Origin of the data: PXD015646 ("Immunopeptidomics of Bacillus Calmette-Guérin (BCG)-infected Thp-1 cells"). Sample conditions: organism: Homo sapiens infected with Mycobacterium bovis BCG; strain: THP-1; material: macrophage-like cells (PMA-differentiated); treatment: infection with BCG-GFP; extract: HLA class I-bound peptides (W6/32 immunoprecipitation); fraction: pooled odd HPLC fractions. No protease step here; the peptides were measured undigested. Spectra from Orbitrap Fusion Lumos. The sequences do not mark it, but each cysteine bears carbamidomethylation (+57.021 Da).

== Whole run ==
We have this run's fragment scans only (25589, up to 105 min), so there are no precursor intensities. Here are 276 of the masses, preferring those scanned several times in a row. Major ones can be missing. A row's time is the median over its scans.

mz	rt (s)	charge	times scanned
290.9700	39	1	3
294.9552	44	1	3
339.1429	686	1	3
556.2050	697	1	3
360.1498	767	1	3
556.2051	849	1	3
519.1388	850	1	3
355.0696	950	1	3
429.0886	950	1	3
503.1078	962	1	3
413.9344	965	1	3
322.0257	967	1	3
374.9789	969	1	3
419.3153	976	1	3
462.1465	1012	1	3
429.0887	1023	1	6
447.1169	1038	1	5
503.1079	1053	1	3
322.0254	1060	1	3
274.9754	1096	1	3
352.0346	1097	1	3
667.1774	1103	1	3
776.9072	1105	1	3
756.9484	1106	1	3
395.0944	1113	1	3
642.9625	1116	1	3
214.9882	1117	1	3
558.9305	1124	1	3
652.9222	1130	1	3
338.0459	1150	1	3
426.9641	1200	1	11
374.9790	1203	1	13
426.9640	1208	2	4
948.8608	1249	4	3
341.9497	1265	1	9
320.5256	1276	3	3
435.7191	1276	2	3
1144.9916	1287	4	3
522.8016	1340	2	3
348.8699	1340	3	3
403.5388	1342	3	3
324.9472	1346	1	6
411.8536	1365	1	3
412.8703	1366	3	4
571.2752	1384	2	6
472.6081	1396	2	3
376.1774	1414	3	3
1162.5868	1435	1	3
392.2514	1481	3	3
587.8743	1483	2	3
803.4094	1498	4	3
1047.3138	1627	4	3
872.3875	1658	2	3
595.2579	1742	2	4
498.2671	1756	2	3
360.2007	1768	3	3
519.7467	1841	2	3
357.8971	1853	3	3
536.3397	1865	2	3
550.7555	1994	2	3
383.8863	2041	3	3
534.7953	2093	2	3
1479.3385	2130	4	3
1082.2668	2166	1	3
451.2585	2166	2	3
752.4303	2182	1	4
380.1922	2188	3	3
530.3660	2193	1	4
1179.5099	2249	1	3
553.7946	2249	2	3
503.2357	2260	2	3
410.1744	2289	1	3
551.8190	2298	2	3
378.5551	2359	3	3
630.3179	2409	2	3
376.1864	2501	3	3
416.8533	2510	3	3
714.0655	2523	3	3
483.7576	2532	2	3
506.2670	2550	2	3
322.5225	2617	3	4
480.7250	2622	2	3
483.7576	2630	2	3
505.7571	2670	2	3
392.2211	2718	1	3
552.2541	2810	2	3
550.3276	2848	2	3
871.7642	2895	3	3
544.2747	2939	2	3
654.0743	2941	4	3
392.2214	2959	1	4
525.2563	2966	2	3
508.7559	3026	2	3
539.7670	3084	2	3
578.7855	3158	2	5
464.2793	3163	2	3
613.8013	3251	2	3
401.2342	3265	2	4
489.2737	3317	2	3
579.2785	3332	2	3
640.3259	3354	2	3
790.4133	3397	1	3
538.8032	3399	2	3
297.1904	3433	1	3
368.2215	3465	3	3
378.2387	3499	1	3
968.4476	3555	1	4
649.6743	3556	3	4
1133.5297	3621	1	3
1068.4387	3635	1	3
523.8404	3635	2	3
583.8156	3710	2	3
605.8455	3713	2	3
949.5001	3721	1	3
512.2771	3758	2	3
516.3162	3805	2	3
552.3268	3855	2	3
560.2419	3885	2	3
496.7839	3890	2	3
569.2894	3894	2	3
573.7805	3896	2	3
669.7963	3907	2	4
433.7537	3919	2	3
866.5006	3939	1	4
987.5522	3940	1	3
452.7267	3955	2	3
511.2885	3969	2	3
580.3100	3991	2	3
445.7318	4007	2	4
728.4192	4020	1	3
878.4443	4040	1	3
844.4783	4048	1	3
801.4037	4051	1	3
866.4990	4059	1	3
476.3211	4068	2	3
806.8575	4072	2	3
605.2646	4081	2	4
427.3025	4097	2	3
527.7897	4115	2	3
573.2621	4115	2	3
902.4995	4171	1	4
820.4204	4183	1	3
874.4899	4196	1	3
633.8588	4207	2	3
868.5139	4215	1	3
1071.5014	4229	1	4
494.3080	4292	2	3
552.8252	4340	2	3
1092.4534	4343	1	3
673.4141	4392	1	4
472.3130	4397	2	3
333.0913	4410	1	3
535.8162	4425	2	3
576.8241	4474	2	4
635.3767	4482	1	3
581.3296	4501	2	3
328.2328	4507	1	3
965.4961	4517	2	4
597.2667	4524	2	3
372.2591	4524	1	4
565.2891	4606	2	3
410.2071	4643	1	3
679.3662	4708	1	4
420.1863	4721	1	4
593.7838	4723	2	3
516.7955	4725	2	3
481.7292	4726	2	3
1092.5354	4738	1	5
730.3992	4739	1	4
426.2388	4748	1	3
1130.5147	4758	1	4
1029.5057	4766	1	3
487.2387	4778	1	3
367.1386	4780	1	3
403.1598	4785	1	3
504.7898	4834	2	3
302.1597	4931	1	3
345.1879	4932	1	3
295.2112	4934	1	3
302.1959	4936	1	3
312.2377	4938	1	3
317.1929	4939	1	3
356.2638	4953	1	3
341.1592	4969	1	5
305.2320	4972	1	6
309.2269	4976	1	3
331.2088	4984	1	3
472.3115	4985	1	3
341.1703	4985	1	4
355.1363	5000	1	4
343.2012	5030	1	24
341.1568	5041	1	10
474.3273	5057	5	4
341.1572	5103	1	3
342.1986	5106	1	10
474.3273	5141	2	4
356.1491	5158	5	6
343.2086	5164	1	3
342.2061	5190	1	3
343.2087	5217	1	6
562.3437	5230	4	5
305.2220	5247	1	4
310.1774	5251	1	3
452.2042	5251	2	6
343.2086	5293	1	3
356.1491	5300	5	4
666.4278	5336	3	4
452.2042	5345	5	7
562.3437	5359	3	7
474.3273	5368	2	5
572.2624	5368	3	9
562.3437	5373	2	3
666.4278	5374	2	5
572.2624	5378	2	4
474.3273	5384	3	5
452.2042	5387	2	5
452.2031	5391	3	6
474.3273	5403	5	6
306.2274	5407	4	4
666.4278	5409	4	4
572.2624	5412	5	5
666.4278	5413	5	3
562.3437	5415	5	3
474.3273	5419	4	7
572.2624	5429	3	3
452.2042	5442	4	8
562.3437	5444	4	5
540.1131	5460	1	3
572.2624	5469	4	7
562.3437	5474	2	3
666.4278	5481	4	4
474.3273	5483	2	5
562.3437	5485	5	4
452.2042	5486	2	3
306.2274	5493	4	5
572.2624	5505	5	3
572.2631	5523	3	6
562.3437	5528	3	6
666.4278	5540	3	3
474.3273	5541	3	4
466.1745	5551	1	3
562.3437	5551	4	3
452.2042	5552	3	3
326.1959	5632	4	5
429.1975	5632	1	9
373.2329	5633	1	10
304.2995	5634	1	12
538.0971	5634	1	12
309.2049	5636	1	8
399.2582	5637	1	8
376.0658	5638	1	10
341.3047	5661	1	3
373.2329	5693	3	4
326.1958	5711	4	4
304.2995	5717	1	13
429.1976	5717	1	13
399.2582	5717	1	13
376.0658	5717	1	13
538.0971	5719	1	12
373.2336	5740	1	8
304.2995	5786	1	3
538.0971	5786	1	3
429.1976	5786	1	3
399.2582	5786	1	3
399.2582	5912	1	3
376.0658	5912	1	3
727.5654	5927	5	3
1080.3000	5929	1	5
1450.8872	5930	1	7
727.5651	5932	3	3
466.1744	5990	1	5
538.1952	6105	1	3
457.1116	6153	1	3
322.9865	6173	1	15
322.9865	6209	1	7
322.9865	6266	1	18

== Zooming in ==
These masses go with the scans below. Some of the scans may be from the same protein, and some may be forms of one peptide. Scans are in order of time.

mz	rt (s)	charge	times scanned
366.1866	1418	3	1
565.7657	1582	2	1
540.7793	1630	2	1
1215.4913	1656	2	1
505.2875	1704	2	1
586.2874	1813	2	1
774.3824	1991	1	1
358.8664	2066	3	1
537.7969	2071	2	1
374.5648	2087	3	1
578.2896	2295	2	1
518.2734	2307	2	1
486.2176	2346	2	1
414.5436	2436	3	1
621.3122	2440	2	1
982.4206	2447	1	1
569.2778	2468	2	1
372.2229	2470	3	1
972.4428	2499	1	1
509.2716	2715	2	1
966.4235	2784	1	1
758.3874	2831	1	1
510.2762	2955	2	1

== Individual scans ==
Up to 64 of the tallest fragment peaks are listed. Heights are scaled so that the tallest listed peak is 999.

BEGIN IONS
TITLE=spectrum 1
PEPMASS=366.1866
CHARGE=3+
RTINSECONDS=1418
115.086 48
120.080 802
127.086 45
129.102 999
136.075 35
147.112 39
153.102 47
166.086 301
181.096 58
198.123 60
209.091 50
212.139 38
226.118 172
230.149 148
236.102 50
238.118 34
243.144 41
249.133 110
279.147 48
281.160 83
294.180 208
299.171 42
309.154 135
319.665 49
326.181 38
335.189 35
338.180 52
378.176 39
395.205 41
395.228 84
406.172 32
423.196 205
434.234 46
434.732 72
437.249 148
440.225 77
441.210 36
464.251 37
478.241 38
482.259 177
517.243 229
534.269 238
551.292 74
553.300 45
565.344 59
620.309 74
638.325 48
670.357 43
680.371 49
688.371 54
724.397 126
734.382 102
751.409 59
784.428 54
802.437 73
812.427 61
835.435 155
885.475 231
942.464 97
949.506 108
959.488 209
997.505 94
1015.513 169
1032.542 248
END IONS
Peptide: M[Oxidation]PQNKSTKF (firm, 99%)
Peaks accounted for:
166.086,y1
294.180,y2
395.228,y3
482.259,y4
724.397,y6
949.506,y8
464.251,y4-H2O
835.435,y7-NH3
181.096,b2-CH4SO
309.154,b3-CH4SO
423.196,b4-CH4SO
551.292,b5-CH4SO
638.325,b6-CH4SO
120.080,imm(F)
Likely co-fragmented peptide: M[Oxidation]AKADKVRY, 3+, precursor 366.53. Ions: y2 338.180, y3 437.249, y4 565.344, y5 680.371, y6 751.409

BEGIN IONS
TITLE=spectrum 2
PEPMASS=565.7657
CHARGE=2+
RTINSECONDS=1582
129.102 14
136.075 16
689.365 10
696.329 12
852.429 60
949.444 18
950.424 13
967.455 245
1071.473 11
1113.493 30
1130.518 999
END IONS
Peptide: YDREQTRY (firm, 99%)
Peaks accounted for:
696.329,y5
852.429,y6
967.455,y7
949.444,b7
950.424,y7-NH3
1130.518,precursor
136.075,imm(Y)

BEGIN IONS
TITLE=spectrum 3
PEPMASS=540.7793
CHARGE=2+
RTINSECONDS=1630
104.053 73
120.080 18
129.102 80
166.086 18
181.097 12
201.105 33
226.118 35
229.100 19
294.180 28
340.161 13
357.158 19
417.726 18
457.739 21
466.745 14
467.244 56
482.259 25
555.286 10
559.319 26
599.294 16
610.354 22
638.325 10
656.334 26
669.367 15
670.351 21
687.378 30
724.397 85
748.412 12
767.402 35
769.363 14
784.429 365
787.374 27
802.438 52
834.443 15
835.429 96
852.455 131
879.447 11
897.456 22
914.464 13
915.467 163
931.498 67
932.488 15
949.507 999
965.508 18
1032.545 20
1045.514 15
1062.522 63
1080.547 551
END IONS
Relative to scan 1, this peptide measures about 15.99 Da lighter. The peaks in common include scan 1's y1, y2, y4, y6 and y8.
Peptide: MPQNKSTKF (firm, 99%)
Peaks accounted for:
166.086,y1
294.180,y2
482.259,y4
610.354,y5
724.397,y6
852.455,y7
949.507,y8
229.100,b2
357.158,b3
599.294,b5
787.374,b7
915.467,b8
834.443,y7-H2O
835.429,y7-NH3
417.726,y7-H2O 2+
931.498,y8-H2O
932.488,y8-NH3
466.745,y8-NH3 2+
769.363,b7-H2O
897.456,b8-H2O
201.105,a2
1080.547,precursor
226.118,internal PQ
340.161,internal PQN
555.286,internal PQNKS
656.334,internal PQNKST
104.053,imm(M)
120.080,imm(F)

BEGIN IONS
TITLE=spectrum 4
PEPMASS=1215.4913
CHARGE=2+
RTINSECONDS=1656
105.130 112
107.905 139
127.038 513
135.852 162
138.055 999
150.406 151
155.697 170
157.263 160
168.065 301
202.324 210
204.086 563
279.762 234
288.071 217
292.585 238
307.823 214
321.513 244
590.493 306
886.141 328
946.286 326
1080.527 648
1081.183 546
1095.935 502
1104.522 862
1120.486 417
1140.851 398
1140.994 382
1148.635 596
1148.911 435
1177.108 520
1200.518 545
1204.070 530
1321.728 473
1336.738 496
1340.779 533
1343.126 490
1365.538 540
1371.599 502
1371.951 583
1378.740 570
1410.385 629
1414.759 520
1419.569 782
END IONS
Peptide: unknown

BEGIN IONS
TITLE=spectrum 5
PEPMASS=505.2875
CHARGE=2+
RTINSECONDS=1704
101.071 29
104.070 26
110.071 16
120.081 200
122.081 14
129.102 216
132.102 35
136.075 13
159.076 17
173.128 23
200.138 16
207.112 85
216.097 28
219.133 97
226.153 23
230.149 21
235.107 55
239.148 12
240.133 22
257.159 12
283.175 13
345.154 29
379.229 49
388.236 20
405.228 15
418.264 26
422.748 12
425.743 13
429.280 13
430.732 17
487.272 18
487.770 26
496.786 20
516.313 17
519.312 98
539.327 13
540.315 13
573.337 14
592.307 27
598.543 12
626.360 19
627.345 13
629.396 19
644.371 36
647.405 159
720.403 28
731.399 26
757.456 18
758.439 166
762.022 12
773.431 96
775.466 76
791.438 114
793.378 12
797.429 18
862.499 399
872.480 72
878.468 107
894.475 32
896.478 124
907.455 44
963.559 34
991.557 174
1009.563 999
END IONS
Peptide: FSQKTKASL (firm, 99%)
Peaks accounted for:
132.102,y1
219.133,y2
418.264,y4
519.312,y5
647.405,y6
775.466,y7
388.236,y7 2+
862.499,y8
235.107,b2
592.307,b5
720.403,b6
791.438,b7
878.468,b8
629.396,y6-H2O
757.456,y7-H2O
758.439,y7-NH3
379.229,y7-H2O 2+
422.748,y8-H2O 2+
345.154,b3-H2O
773.431,b7-H2O
430.732,b8-H2O 2+
207.112,a2
1009.563,precursor
159.076,internal AS
200.138,internal KA
216.097,internal SQ
230.149,internal KT
257.159,internal QK
429.280,internal KTKA
101.071,imm(Q)
120.081,imm(F)

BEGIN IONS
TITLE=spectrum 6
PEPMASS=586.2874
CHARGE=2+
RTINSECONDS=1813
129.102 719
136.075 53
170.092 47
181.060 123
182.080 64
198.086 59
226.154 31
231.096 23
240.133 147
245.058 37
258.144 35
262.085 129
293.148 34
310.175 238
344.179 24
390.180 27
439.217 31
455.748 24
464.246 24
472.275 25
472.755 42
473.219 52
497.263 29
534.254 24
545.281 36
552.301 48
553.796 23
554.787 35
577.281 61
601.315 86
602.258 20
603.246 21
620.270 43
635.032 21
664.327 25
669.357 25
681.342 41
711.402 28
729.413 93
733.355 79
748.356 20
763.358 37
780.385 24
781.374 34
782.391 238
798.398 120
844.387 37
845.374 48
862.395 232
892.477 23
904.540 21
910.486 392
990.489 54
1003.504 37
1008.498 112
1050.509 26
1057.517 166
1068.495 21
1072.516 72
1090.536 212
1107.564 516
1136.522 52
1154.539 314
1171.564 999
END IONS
Peptide: NM[Oxidation]KTELEKY (firm, 99%)
Peaks accounted for:
182.080,y1
310.175,y2
439.217,y3
552.301,y4
681.342,y5
782.391,y6
910.486,y7
455.748,y7 2+
1057.517,y8
262.085,b2
390.180,b3
620.270,b5
733.355,b6
862.395,b7
990.489,b8
293.148,y2-NH3
892.477,y7-H2O
198.086,b2-CH4SO
245.058,b2-NH3
473.219,b4-H2O
602.258,b5-H2O
603.246,b5-NH3
669.357,b6-CH4SO
798.398,b7-CH4SO
844.387,b7-H2O
845.374,b7-NH3
577.281,precursor-H2O 2+
1171.564,precursor
344.179,internal TEL
472.275,internal KTEL
136.075,imm(Y)

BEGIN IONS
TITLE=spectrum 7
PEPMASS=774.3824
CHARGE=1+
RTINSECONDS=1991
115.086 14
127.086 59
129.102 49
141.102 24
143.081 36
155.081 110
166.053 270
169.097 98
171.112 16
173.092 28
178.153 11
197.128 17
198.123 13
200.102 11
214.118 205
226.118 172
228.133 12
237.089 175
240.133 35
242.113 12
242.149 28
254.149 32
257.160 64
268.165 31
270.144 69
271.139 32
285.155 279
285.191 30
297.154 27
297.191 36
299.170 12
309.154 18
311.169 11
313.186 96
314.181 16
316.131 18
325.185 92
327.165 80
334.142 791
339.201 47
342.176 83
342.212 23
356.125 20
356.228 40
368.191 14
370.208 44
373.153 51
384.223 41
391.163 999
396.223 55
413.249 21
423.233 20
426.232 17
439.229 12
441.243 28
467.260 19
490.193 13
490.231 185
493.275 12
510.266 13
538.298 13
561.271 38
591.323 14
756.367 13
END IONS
Peptide: AAAAVGPAM[Oxidation] (firm, 99%)
Peaks accounted for:
166.053,y1
237.089,y2
334.142,y3
391.163,y4
490.231,y5
561.271,y6
143.081,b2
214.118,b3
285.155,b4
384.223,b5
441.243,b6
538.298,b7
173.092,y2-CH4SO
270.144,y3-CH4SO
316.131,y3-H2O
327.165,y4-CH4SO
373.153,y4-H2O
426.232,y5-CH4SO
423.233,b6-H2O
591.323,b8-H2O
115.086,a2
257.160,a4
356.228,a5
413.249,a6
756.367,precursor-H2O
127.086,internal GP-CO
141.102,internal PA-CO
155.081,internal GP
169.097,internal PA
171.112,internal AV
226.118,internal GPA
228.133,internal AVG
242.149,internal AAV
254.149,internal VGP
299.170,internal AAVG
313.186,internal AAAV
325.185,internal AVGP

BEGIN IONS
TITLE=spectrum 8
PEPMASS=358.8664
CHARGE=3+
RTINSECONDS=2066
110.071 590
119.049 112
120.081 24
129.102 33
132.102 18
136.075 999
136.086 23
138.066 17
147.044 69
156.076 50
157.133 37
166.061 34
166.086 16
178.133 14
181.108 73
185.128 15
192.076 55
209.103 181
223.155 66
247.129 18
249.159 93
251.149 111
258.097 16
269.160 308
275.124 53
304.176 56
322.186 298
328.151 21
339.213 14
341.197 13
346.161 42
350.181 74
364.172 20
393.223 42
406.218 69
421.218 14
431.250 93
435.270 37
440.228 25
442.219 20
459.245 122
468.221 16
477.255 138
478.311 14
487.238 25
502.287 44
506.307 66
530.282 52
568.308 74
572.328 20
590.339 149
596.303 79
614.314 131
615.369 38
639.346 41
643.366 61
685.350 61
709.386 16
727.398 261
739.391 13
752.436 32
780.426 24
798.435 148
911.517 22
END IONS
Peptide: YLAHLAHHL (firm, 99%)
Peaks accounted for:
132.102,y1
269.160,y2
406.218,y3
477.255,y4
590.339,y5
727.398,y6
798.435,y7
911.517,y8
251.149,y2-H2O
459.245,y4-H2O
249.159,a2
157.133,internal LA-CO
181.108,internal AH-CO
185.128,internal LA
209.103,internal AH
247.129,internal HH-CO
275.124,internal HH
322.186,internal LAH
346.161,internal AHH
393.223,internal AHLA
435.270,internal LAHL
110.071,imm(H)
136.075,imm(Y)

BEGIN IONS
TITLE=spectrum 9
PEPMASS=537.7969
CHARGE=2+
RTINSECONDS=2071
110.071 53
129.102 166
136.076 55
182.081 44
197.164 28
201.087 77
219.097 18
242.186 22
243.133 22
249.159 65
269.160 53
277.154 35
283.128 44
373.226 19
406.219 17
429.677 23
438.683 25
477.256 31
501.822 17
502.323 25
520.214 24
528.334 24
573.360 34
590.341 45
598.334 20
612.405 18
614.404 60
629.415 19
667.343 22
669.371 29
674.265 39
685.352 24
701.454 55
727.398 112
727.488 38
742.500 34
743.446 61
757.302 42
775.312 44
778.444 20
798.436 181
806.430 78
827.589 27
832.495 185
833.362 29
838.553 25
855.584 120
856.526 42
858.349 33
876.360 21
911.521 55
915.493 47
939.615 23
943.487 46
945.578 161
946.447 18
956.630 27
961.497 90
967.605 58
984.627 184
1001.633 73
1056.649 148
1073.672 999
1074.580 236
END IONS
Same neutral mass as scan 8, at another charge and at about the same time. The peaks in common include that scan's y2, y3, y4, y5, y6, y7 and y8.
Peptide: YLAHLAHHL (firm, 99%)
Peaks accounted for:
269.160,y2
406.219,y3
477.256,y4
590.341,y5
727.398,y6
798.436,y7
911.521,y8
277.154,b2
598.334,b5
669.371,b6
806.430,b7
943.487,b8
249.159,a2
915.493,a8
1074.580,precursor
110.071,imm(H)
136.076,imm(Y)
Likely co-fragmented peptide: KLMKKLLEA, 2+, precursor 537.34. Ions: y2 219.097, b2 242.186, b3 373.226, y5 573.360, b5 629.415, y6 701.454, b6 742.500, y7 832.495, b7 855.584, y8 945.578, b8 984.627

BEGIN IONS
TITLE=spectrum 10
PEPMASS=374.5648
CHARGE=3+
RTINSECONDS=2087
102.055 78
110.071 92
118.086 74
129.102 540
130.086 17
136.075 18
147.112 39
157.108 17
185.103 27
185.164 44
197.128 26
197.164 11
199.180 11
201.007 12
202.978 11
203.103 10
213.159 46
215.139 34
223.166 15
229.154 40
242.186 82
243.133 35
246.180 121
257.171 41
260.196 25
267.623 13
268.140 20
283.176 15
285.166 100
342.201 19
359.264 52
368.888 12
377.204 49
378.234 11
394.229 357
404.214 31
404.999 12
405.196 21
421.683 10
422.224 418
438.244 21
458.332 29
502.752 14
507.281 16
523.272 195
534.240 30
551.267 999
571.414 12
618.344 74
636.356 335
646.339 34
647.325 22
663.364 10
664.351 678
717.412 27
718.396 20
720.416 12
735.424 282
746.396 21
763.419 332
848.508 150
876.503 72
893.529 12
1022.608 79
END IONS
Peptide: RQHEIVLKV (firm, 99%)
Peaks accounted for:
118.086,y1
246.180,y2
359.264,y3
458.332,y4
571.414,y5
285.166,b2
422.224,b3
551.267,b4
664.351,b5
763.419,b6
876.503,b7
229.154,y2-NH3
268.140,b2-NH3
404.214,b3-H2O
405.196,b3-NH3
203.103,b3-NH3 2+
534.240,b4-NH3
267.623,b4-NH3 2+
646.339,b5-H2O
647.325,b5-NH3
746.396,b6-NH3
257.171,a2
394.229,a3
523.272,a4
636.356,a5
735.424,a6
848.508,a7
368.888,precursor-NH3 3+
185.164,internal IV-CO
213.159,internal IV
215.139,internal EI-CO
242.186,internal LK
243.133,internal EI
342.201,internal EIV
102.055,imm(E)
110.071,imm(H)

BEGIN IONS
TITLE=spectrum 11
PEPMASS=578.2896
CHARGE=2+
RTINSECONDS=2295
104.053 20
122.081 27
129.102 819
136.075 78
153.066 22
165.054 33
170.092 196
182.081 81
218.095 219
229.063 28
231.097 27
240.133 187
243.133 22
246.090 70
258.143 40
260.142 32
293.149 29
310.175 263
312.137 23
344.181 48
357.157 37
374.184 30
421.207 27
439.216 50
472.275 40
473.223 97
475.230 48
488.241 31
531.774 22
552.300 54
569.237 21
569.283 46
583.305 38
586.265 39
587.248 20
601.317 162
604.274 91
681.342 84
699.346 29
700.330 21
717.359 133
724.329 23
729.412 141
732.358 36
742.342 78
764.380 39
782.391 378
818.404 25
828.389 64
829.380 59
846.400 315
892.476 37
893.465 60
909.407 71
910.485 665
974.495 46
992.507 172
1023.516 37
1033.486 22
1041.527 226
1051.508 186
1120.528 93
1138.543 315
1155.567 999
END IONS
Compared with scan 6, this peptide measures about 16.00 Da lighter. Shared peaks include scan 6's y1, y2, y3, y4, y5, y6 and y7. Moved by the same mass: scan 6's b2 to 246.090, b3 to 374.184, b5 to 604.274, b6 to 717.359, b7 to 846.400.
Peptide: NMKTELEKY (firm, 99%)
Peaks accounted for:
182.081,y1
310.175,y2
439.216,y3
552.300,y4
681.342,y5
782.391,y6
910.485,y7
1041.527,y8
246.090,b2
374.184,b3
475.230,b4
604.274,b5
717.359,b6
846.400,b7
974.495,b8
293.149,y2-NH3
421.207,y3-H2O
764.380,y6-H2O
892.476,y7-H2O
893.465,y7-NH3
1023.516,y8-H2O
229.063,b2-NH3
357.157,b3-NH3
586.265,b5-H2O
587.248,b5-NH3
699.346,b6-H2O
700.330,b6-NH3
828.389,b7-H2O
829.380,b7-NH3
218.095,a2
818.404,a7
569.283,precursor-H2O 2+
1155.567,precursor
231.097,internal TE
240.133,internal EK-H2O
243.133,internal EL
258.143,internal EK
260.142,internal MK
344.181,internal TEL
472.275,internal KTEL
473.223,internal TELE
104.053,imm(M)
136.075,imm(Y)

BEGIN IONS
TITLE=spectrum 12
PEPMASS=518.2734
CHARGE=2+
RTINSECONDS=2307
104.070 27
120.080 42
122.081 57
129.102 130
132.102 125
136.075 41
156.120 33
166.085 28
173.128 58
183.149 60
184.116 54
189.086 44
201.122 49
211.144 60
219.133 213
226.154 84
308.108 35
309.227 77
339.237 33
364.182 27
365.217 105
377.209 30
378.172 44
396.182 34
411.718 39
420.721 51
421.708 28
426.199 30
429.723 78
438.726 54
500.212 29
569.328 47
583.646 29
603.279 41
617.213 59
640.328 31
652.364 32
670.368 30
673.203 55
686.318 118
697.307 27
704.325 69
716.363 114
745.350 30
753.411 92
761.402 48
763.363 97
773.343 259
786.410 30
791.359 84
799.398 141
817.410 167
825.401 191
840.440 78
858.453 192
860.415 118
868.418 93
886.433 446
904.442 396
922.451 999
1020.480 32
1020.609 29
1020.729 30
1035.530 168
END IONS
Peptide: LPKTEM[Oxidation]TSL (firm, 99%)
Peaks accounted for:
132.102,y1
219.133,y2
697.307,y6
825.401,y7
922.451,y8
211.144,b2
339.237,b3
569.328,b5
716.363,b6
817.410,b7
904.442,b8
201.122,y2-H2O
761.402,y7-CH4SO
858.453,y8-CH4SO
652.364,b6-CH4SO
753.411,b7-CH4SO
799.398,b7-H2O
840.440,b8-CH4SO
886.433,b8-H2O
183.149,a2
1035.530,precursor
189.086,internal TS
226.154,internal PK
603.279,internal PKTEM[Oxidation]
704.325,internal PKTEM[Oxidation]T

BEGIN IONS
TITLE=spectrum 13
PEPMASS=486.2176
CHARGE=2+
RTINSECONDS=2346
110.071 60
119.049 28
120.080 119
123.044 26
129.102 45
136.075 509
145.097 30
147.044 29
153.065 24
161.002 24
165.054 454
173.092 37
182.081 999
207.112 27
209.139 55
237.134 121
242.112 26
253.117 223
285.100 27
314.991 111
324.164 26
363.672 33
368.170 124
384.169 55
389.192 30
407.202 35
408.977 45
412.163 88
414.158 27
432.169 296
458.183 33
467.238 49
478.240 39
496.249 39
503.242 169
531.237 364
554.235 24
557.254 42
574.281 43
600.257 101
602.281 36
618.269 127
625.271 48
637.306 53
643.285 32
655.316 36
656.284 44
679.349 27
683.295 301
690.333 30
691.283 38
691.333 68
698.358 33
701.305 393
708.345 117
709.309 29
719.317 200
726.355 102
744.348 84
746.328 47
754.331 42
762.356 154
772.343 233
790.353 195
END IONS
Peptide: FM[Oxidation]HVSTAY (firm, 99%)
Peaks accounted for:
182.081,y1
253.117,y2
432.169,b3
531.237,b4
618.269,b5
719.317,b6
790.353,b7
368.170,b3-CH4SO
414.158,b3-H2O
467.238,b4-CH4SO
600.257,b5-H2O
655.316,b6-CH4SO
701.305,b6-H2O
726.355,b7-CH4SO
772.343,b7-H2O
503.242,a4
762.356,a7
145.097,internal TA-CO
173.092,internal TA
209.139,internal HV-CO
237.134,internal HV
285.100,internal M[Oxidation]H
324.164,internal HVS
384.169,internal M[Oxidation]HV
110.071,imm(H)
120.080,imm(F)
136.075,imm(Y)

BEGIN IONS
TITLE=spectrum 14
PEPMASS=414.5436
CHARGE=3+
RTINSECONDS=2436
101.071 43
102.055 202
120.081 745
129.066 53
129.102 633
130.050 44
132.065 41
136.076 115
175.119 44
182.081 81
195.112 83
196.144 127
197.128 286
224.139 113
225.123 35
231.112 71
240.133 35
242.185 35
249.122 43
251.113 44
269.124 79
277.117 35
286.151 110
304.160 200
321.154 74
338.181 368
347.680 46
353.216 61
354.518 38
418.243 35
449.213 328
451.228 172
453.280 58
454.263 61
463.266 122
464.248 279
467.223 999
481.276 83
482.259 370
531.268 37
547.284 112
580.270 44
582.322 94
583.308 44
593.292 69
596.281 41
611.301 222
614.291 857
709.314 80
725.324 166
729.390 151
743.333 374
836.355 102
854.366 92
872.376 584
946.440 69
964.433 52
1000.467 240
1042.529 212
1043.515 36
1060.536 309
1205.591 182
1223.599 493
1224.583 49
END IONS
Peptide: QLKEEFERY (firm, 99%)
Peaks accounted for:
182.081,y1
338.181,y2
467.223,y3
614.291,y4
743.333,y5
872.376,y6
1000.467,y7
1060.536,b8
321.154,y2-NH3
449.213,y3-H2O
596.281,y4-H2O
725.324,y5-H2O
854.366,y6-H2O
224.139,b2-H2O
225.123,b2-NH3
353.216,b3-NH3
481.276,b4-H2O
482.259,b4-NH3
611.301,b5-NH3
1042.529,b8-H2O
1043.515,b8-NH3
101.071,a1
242.185,internal LK
249.122,internal EF-CO
277.117,internal EF
286.151,internal ER
102.055,imm(E)
120.081,imm(F)
136.076,imm(Y)

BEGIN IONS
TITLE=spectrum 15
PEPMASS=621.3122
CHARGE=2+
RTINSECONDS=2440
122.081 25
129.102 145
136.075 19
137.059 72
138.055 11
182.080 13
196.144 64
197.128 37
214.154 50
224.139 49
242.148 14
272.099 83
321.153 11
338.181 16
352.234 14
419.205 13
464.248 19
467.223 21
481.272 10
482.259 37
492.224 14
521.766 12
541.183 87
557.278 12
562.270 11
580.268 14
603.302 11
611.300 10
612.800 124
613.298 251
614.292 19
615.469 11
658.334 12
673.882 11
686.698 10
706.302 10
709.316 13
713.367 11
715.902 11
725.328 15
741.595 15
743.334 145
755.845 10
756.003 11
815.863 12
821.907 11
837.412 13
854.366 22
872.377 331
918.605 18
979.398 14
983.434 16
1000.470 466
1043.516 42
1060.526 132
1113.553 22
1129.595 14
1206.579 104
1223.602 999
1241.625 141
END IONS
The same neutral mass as scan 14, in a different charge state and at about the same time. Recurring here: scan 14's y1, y2, y3, y4, y5, y6 and y7.
Peptide: QLKEEFERY (firm, 99%)
Peaks accounted for:
182.080,y1
338.181,y2
467.223,y3
614.292,y4
743.334,y5
872.377,y6
1000.470,y7
1113.553,y8
557.278,y8 2+
242.148,b2
321.153,y2-NH3
725.328,y5-H2O
854.366,y6-H2O
983.434,y7-NH3
492.224,y7-NH3 2+
224.139,b2-H2O
352.234,b3-H2O
481.272,b4-H2O
482.259,b4-NH3
611.300,b5-NH3
1043.516,b8-NH3
521.766,b8-H2O 2+
214.154,a2
612.800,precursor-NH3 2+
136.075,imm(Y)

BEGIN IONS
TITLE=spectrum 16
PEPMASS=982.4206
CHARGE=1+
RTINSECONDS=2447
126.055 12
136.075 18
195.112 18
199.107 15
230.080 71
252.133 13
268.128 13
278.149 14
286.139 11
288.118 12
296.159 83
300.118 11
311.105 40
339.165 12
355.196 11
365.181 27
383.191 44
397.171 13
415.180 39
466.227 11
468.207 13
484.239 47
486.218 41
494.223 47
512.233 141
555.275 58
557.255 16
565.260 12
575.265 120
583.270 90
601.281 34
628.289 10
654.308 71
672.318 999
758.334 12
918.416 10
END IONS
Peptide: YM[Oxidation]PPTSEAA (good, 90%)
Peaks accounted for:
575.265,y6
672.318,y7
311.105,b2
557.255,y6-H2O
654.308,y7-H2O
758.334,b7-CH4SO
918.416,precursor-CH4SO
195.112,internal PP
199.107,internal PT
268.128,internal PTS-H2O
278.149,internal PPT-H2O
286.139,internal PTS
288.118,internal SEA
296.159,internal PPT
383.191,internal PPTS
415.180,internal PTSE
486.218,internal PTSEA
512.233,internal PPTSE
583.270,internal PPTSEA
136.075,imm(Y)

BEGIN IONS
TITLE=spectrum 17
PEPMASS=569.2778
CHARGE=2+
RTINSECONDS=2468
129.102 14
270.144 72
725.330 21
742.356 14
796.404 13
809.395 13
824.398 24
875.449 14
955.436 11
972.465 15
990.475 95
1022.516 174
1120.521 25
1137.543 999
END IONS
Peptide: DGRQERVMF (firm, 99%)
Peaks accounted for:
809.395,y6
1022.516,y8
742.356,b6
972.465,b8
725.330,b6-NH3
824.398,b7-NH3
955.436,b8-NH3
1137.543,precursor

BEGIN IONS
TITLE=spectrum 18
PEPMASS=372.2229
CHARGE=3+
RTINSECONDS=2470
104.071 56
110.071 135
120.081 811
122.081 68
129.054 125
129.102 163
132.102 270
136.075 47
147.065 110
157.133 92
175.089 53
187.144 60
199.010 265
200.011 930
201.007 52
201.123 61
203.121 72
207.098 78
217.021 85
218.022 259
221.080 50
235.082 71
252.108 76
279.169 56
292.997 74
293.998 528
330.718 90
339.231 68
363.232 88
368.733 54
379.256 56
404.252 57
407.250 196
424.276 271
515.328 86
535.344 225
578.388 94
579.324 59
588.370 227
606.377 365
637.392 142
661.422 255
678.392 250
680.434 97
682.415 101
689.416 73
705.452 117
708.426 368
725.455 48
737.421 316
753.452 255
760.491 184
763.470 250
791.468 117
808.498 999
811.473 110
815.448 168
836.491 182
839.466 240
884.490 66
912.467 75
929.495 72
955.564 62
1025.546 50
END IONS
Peptide: RLHKAMVFL (firm, 99%)
Peaks accounted for:
132.102,y1
279.169,y2
407.250,b3
535.344,b4
606.377,b5
737.421,b6
836.491,b7
588.370,b5-H2O
379.256,a3
578.388,a5
808.498,a7
110.071,imm(H)
120.081,imm(F)

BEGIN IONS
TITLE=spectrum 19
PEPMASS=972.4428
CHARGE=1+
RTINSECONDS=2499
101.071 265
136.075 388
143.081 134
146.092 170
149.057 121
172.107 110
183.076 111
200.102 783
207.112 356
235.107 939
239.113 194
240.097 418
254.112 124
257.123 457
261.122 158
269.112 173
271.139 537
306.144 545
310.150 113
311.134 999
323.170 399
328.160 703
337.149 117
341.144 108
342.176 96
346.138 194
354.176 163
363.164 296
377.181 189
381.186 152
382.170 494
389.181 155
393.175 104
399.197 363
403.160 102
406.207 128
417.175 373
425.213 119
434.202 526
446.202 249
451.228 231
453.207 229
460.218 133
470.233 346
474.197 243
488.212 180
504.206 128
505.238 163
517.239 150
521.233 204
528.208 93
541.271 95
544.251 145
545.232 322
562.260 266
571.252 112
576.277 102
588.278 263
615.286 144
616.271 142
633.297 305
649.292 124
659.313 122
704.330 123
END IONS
Peptide: YAAQQAASY (firm, 99%)
Peaks accounted for:
269.112,y2
235.107,b2
306.144,b3
434.202,b4
562.260,b5
633.297,b6
704.330,b7
393.175,y4-H2O
521.233,y5-H2O
649.292,y6-H2O
417.175,b4-NH3
544.251,b5-H2O
545.232,b5-NH3
615.286,b6-H2O
616.271,b6-NH3
207.112,a2
406.207,a4
271.139,internal AAQ
328.160,internal AQQ
399.197,internal AAQQ
101.071,imm(Q)
136.075,imm(Y)

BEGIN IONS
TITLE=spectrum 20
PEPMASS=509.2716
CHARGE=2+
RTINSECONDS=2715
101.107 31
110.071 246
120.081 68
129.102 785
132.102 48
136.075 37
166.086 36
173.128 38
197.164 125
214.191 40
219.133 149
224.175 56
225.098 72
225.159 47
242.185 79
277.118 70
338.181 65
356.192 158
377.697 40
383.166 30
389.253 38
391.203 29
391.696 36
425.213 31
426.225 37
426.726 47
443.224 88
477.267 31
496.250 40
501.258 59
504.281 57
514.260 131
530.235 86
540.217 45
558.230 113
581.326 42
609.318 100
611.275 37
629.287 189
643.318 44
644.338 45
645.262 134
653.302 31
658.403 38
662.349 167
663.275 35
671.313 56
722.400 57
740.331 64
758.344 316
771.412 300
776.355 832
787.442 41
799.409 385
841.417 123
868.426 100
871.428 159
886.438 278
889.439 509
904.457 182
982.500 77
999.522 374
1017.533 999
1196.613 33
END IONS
Peptide: KLFDASHSL (firm, 99%)
Peaks accounted for:
132.102,y1
219.133,y2
356.192,y3
443.224,y4
514.260,y5
629.287,y6
776.355,y7
889.439,y8
242.185,b2
389.253,b3
504.281,b4
662.349,b6
799.409,b7
886.438,b8
338.181,y3-H2O
425.213,y4-H2O
496.250,y5-H2O
611.275,y6-H2O
758.344,y7-H2O
871.428,y8-H2O
224.175,b2-H2O
225.159,b2-NH3
644.338,b6-H2O
391.203,b7-H2O 2+
391.696,b7-NH3 2+
868.426,b8-H2O
101.107,a1
214.191,a2
771.412,a7
1017.533,precursor
225.098,internal SH
383.166,internal ASHS
110.071,imm(H)
120.081,imm(F)

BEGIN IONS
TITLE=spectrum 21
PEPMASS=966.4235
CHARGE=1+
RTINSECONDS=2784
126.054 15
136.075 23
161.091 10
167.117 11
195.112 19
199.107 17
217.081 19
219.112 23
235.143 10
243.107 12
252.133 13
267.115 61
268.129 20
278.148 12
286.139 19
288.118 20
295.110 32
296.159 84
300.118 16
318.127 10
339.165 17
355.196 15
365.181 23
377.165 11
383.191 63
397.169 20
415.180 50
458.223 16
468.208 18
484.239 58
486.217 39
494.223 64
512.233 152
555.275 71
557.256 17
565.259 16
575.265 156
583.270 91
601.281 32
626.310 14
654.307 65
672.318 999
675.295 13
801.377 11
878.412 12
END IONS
Compared with scan 16, the neutral mass is about 16.00 Da lighter. Recurring here: that scan's y6 and y7. Moved by the same mass: that scan's b2 to 295.110.
Peptide: YMPPTSEAA (firm, 99%)
Peaks accounted for:
161.091,y2
377.165,y4
575.265,y6
672.318,y7
295.110,b2
557.256,y6-H2O
654.307,y7-H2O
267.115,a2
167.117,internal PP-CO
195.112,internal PP
199.107,internal PT
217.081,internal SE
268.129,internal PTS-H2O
278.148,internal PPT-H2O
286.139,internal PTS
288.118,internal SEA
296.159,internal PPT
300.118,internal TSE-H2O
318.127,internal TSE
383.191,internal PPTS
415.180,internal PTSE
486.217,internal PTSEA
512.233,internal PPTSE
583.270,internal PPTSEA
136.075,imm(Y)

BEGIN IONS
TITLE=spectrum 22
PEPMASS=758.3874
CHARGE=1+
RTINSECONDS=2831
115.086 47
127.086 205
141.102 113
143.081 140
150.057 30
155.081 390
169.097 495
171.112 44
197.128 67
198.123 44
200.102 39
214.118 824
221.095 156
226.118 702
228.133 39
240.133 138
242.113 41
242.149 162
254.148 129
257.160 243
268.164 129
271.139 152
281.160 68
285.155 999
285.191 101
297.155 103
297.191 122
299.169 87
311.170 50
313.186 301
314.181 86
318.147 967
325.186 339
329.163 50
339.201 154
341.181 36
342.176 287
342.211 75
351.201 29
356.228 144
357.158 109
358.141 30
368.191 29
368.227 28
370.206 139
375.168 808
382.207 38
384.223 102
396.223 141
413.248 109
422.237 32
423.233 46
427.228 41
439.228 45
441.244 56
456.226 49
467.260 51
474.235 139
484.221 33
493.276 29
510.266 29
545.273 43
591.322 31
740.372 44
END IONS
Relative to scan 7, this peptide measures about 16.00 Da lighter. Recurring here: scan 7's b2, b3, b4, b5 and b6. Moved by the same mass: scan 7's y1 to 150.057, y2 to 221.095, y3 to 318.147, y4 to 375.168, y5 to 474.235.
Peptide: AAAAVGPAM (firm, 99%)
Peaks accounted for:
150.057,y1
221.095,y2
318.147,y3
375.168,y4
474.235,y5
545.273,y6
143.081,b2
214.118,b3
285.155,b4
384.223,b5
441.244,b6
357.158,y4-H2O
423.233,b6-H2O
591.322,b8-H2O
115.086,a2
257.160,a4
356.228,a5
413.248,a6
740.372,precursor-H2O
127.086,internal GP-CO
141.102,internal PA-CO
155.081,internal GP
169.097,internal PA
171.112,internal AV
226.118,internal GPA
228.133,internal AVG
242.149,internal AAV
254.148,internal VGP
299.169,internal AAVG
313.186,internal AAAV
325.186,internal AVGP

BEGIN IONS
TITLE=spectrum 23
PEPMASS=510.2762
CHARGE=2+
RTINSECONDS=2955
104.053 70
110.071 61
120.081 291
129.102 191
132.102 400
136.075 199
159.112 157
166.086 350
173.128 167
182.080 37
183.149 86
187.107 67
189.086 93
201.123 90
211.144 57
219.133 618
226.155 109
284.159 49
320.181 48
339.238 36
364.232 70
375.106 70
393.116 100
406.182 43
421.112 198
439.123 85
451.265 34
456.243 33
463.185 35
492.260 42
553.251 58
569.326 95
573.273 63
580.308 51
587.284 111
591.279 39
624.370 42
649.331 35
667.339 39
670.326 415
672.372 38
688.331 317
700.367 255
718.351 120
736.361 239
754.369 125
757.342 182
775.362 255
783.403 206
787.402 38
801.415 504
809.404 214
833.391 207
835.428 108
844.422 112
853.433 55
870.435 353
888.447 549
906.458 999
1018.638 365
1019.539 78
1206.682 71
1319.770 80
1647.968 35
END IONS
Relative to scan 12, this peptide measures about 15.99 Da lighter. Shared peaks include scan 12's b2, b3, b5, y1 and y2. Shifted by that mass: that scan's b6 to 700.367, b7 to 801.415, b8 to 888.447, y7 to 809.404, y8 to 906.458.
Peptide: LPKTEMTSL (firm, 99%)
Peaks accounted for:
132.102,y1
219.133,y2
320.181,y3
809.404,y7
906.458,y8
211.144,b2
339.238,b3
569.326,b5
700.367,b6
801.415,b7
888.447,b8
201.123,y2-H2O
783.403,b7-H2O
870.435,b8-H2O
183.149,a2
672.372,a6
1019.539,precursor
189.086,internal TS
226.155,internal PK
456.243,internal PKTE
463.185,internal TEMT
587.284,internal PKTEM
688.331,internal PKTEMT
104.053,imm(M)

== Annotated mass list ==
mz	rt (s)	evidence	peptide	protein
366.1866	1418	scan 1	M[Oxidation]PQNKSTKF	IQGAP1 (or a close relative)
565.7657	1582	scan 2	YDREQTRY	IQGAP1
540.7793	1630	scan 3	MPQNKSTKF	IQGAP1 (or a close relative)
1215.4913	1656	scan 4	unknown	-
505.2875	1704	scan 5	FSQKTKASL	HMGCS1
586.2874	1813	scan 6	NM[Oxidation]KTELEKY	IQGAP1
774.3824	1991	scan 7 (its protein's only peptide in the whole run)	AAAAVGPAM[Oxidation]	ASCC2 (rests on one peptide)
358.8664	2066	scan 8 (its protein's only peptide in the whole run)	YLAHLAHHL	NOL6 (rests on one peptide)
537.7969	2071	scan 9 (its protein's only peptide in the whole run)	YLAHLAHHL	NOL6 (rests on one peptide)
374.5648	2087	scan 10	RQHEIVLKV	NUP133
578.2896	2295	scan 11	NMKTELEKY	IQGAP1
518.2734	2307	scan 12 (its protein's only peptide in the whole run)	LPKTEM[Oxidation]TSL	CASP10 (rests on one peptide)
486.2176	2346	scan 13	FM[Oxidation]HVSTAY	FAR1
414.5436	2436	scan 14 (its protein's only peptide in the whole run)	QLKEEFERY	GCC1 (rests on one peptide)
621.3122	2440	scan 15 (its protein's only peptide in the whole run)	QLKEEFERY	GCC1 (rests on one peptide)
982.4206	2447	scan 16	YM[Oxidation]PPTSEAA	TAPBP
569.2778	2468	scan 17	DGRQERVMF	RRM1
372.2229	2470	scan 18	RLHKAMVFL	FAR1
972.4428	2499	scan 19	YAAQQAASY	RBM14
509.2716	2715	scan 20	KLFDASHSL	BAZ2B
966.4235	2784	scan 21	YMPPTSEAA	TAPBP
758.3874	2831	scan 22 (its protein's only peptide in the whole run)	AAAAVGPAM	ASCC2 (rests on one peptide)
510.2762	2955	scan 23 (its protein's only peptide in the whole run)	LPKTEMTSL	CASP10 (rests on one peptide)

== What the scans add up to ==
- Scans 1, 2, 3, 6 and 11: 3 peptides of Ras GTPase-activating-like protein IQGAP1 (IQGAP1, P46940, Homo sapiens). These scans cover residues 96-103, 184-192 and 993-1001 of its 1657 residues. 1 of the peptides could also come from a close relative.
- Scans 13 and 18: 2 peptides of Fatty acyl-CoA reductase 1 (FAR1, Q8WVX9, Homo sapiens). These scans cover residues 148-155 and 383-391 of its 515 residues.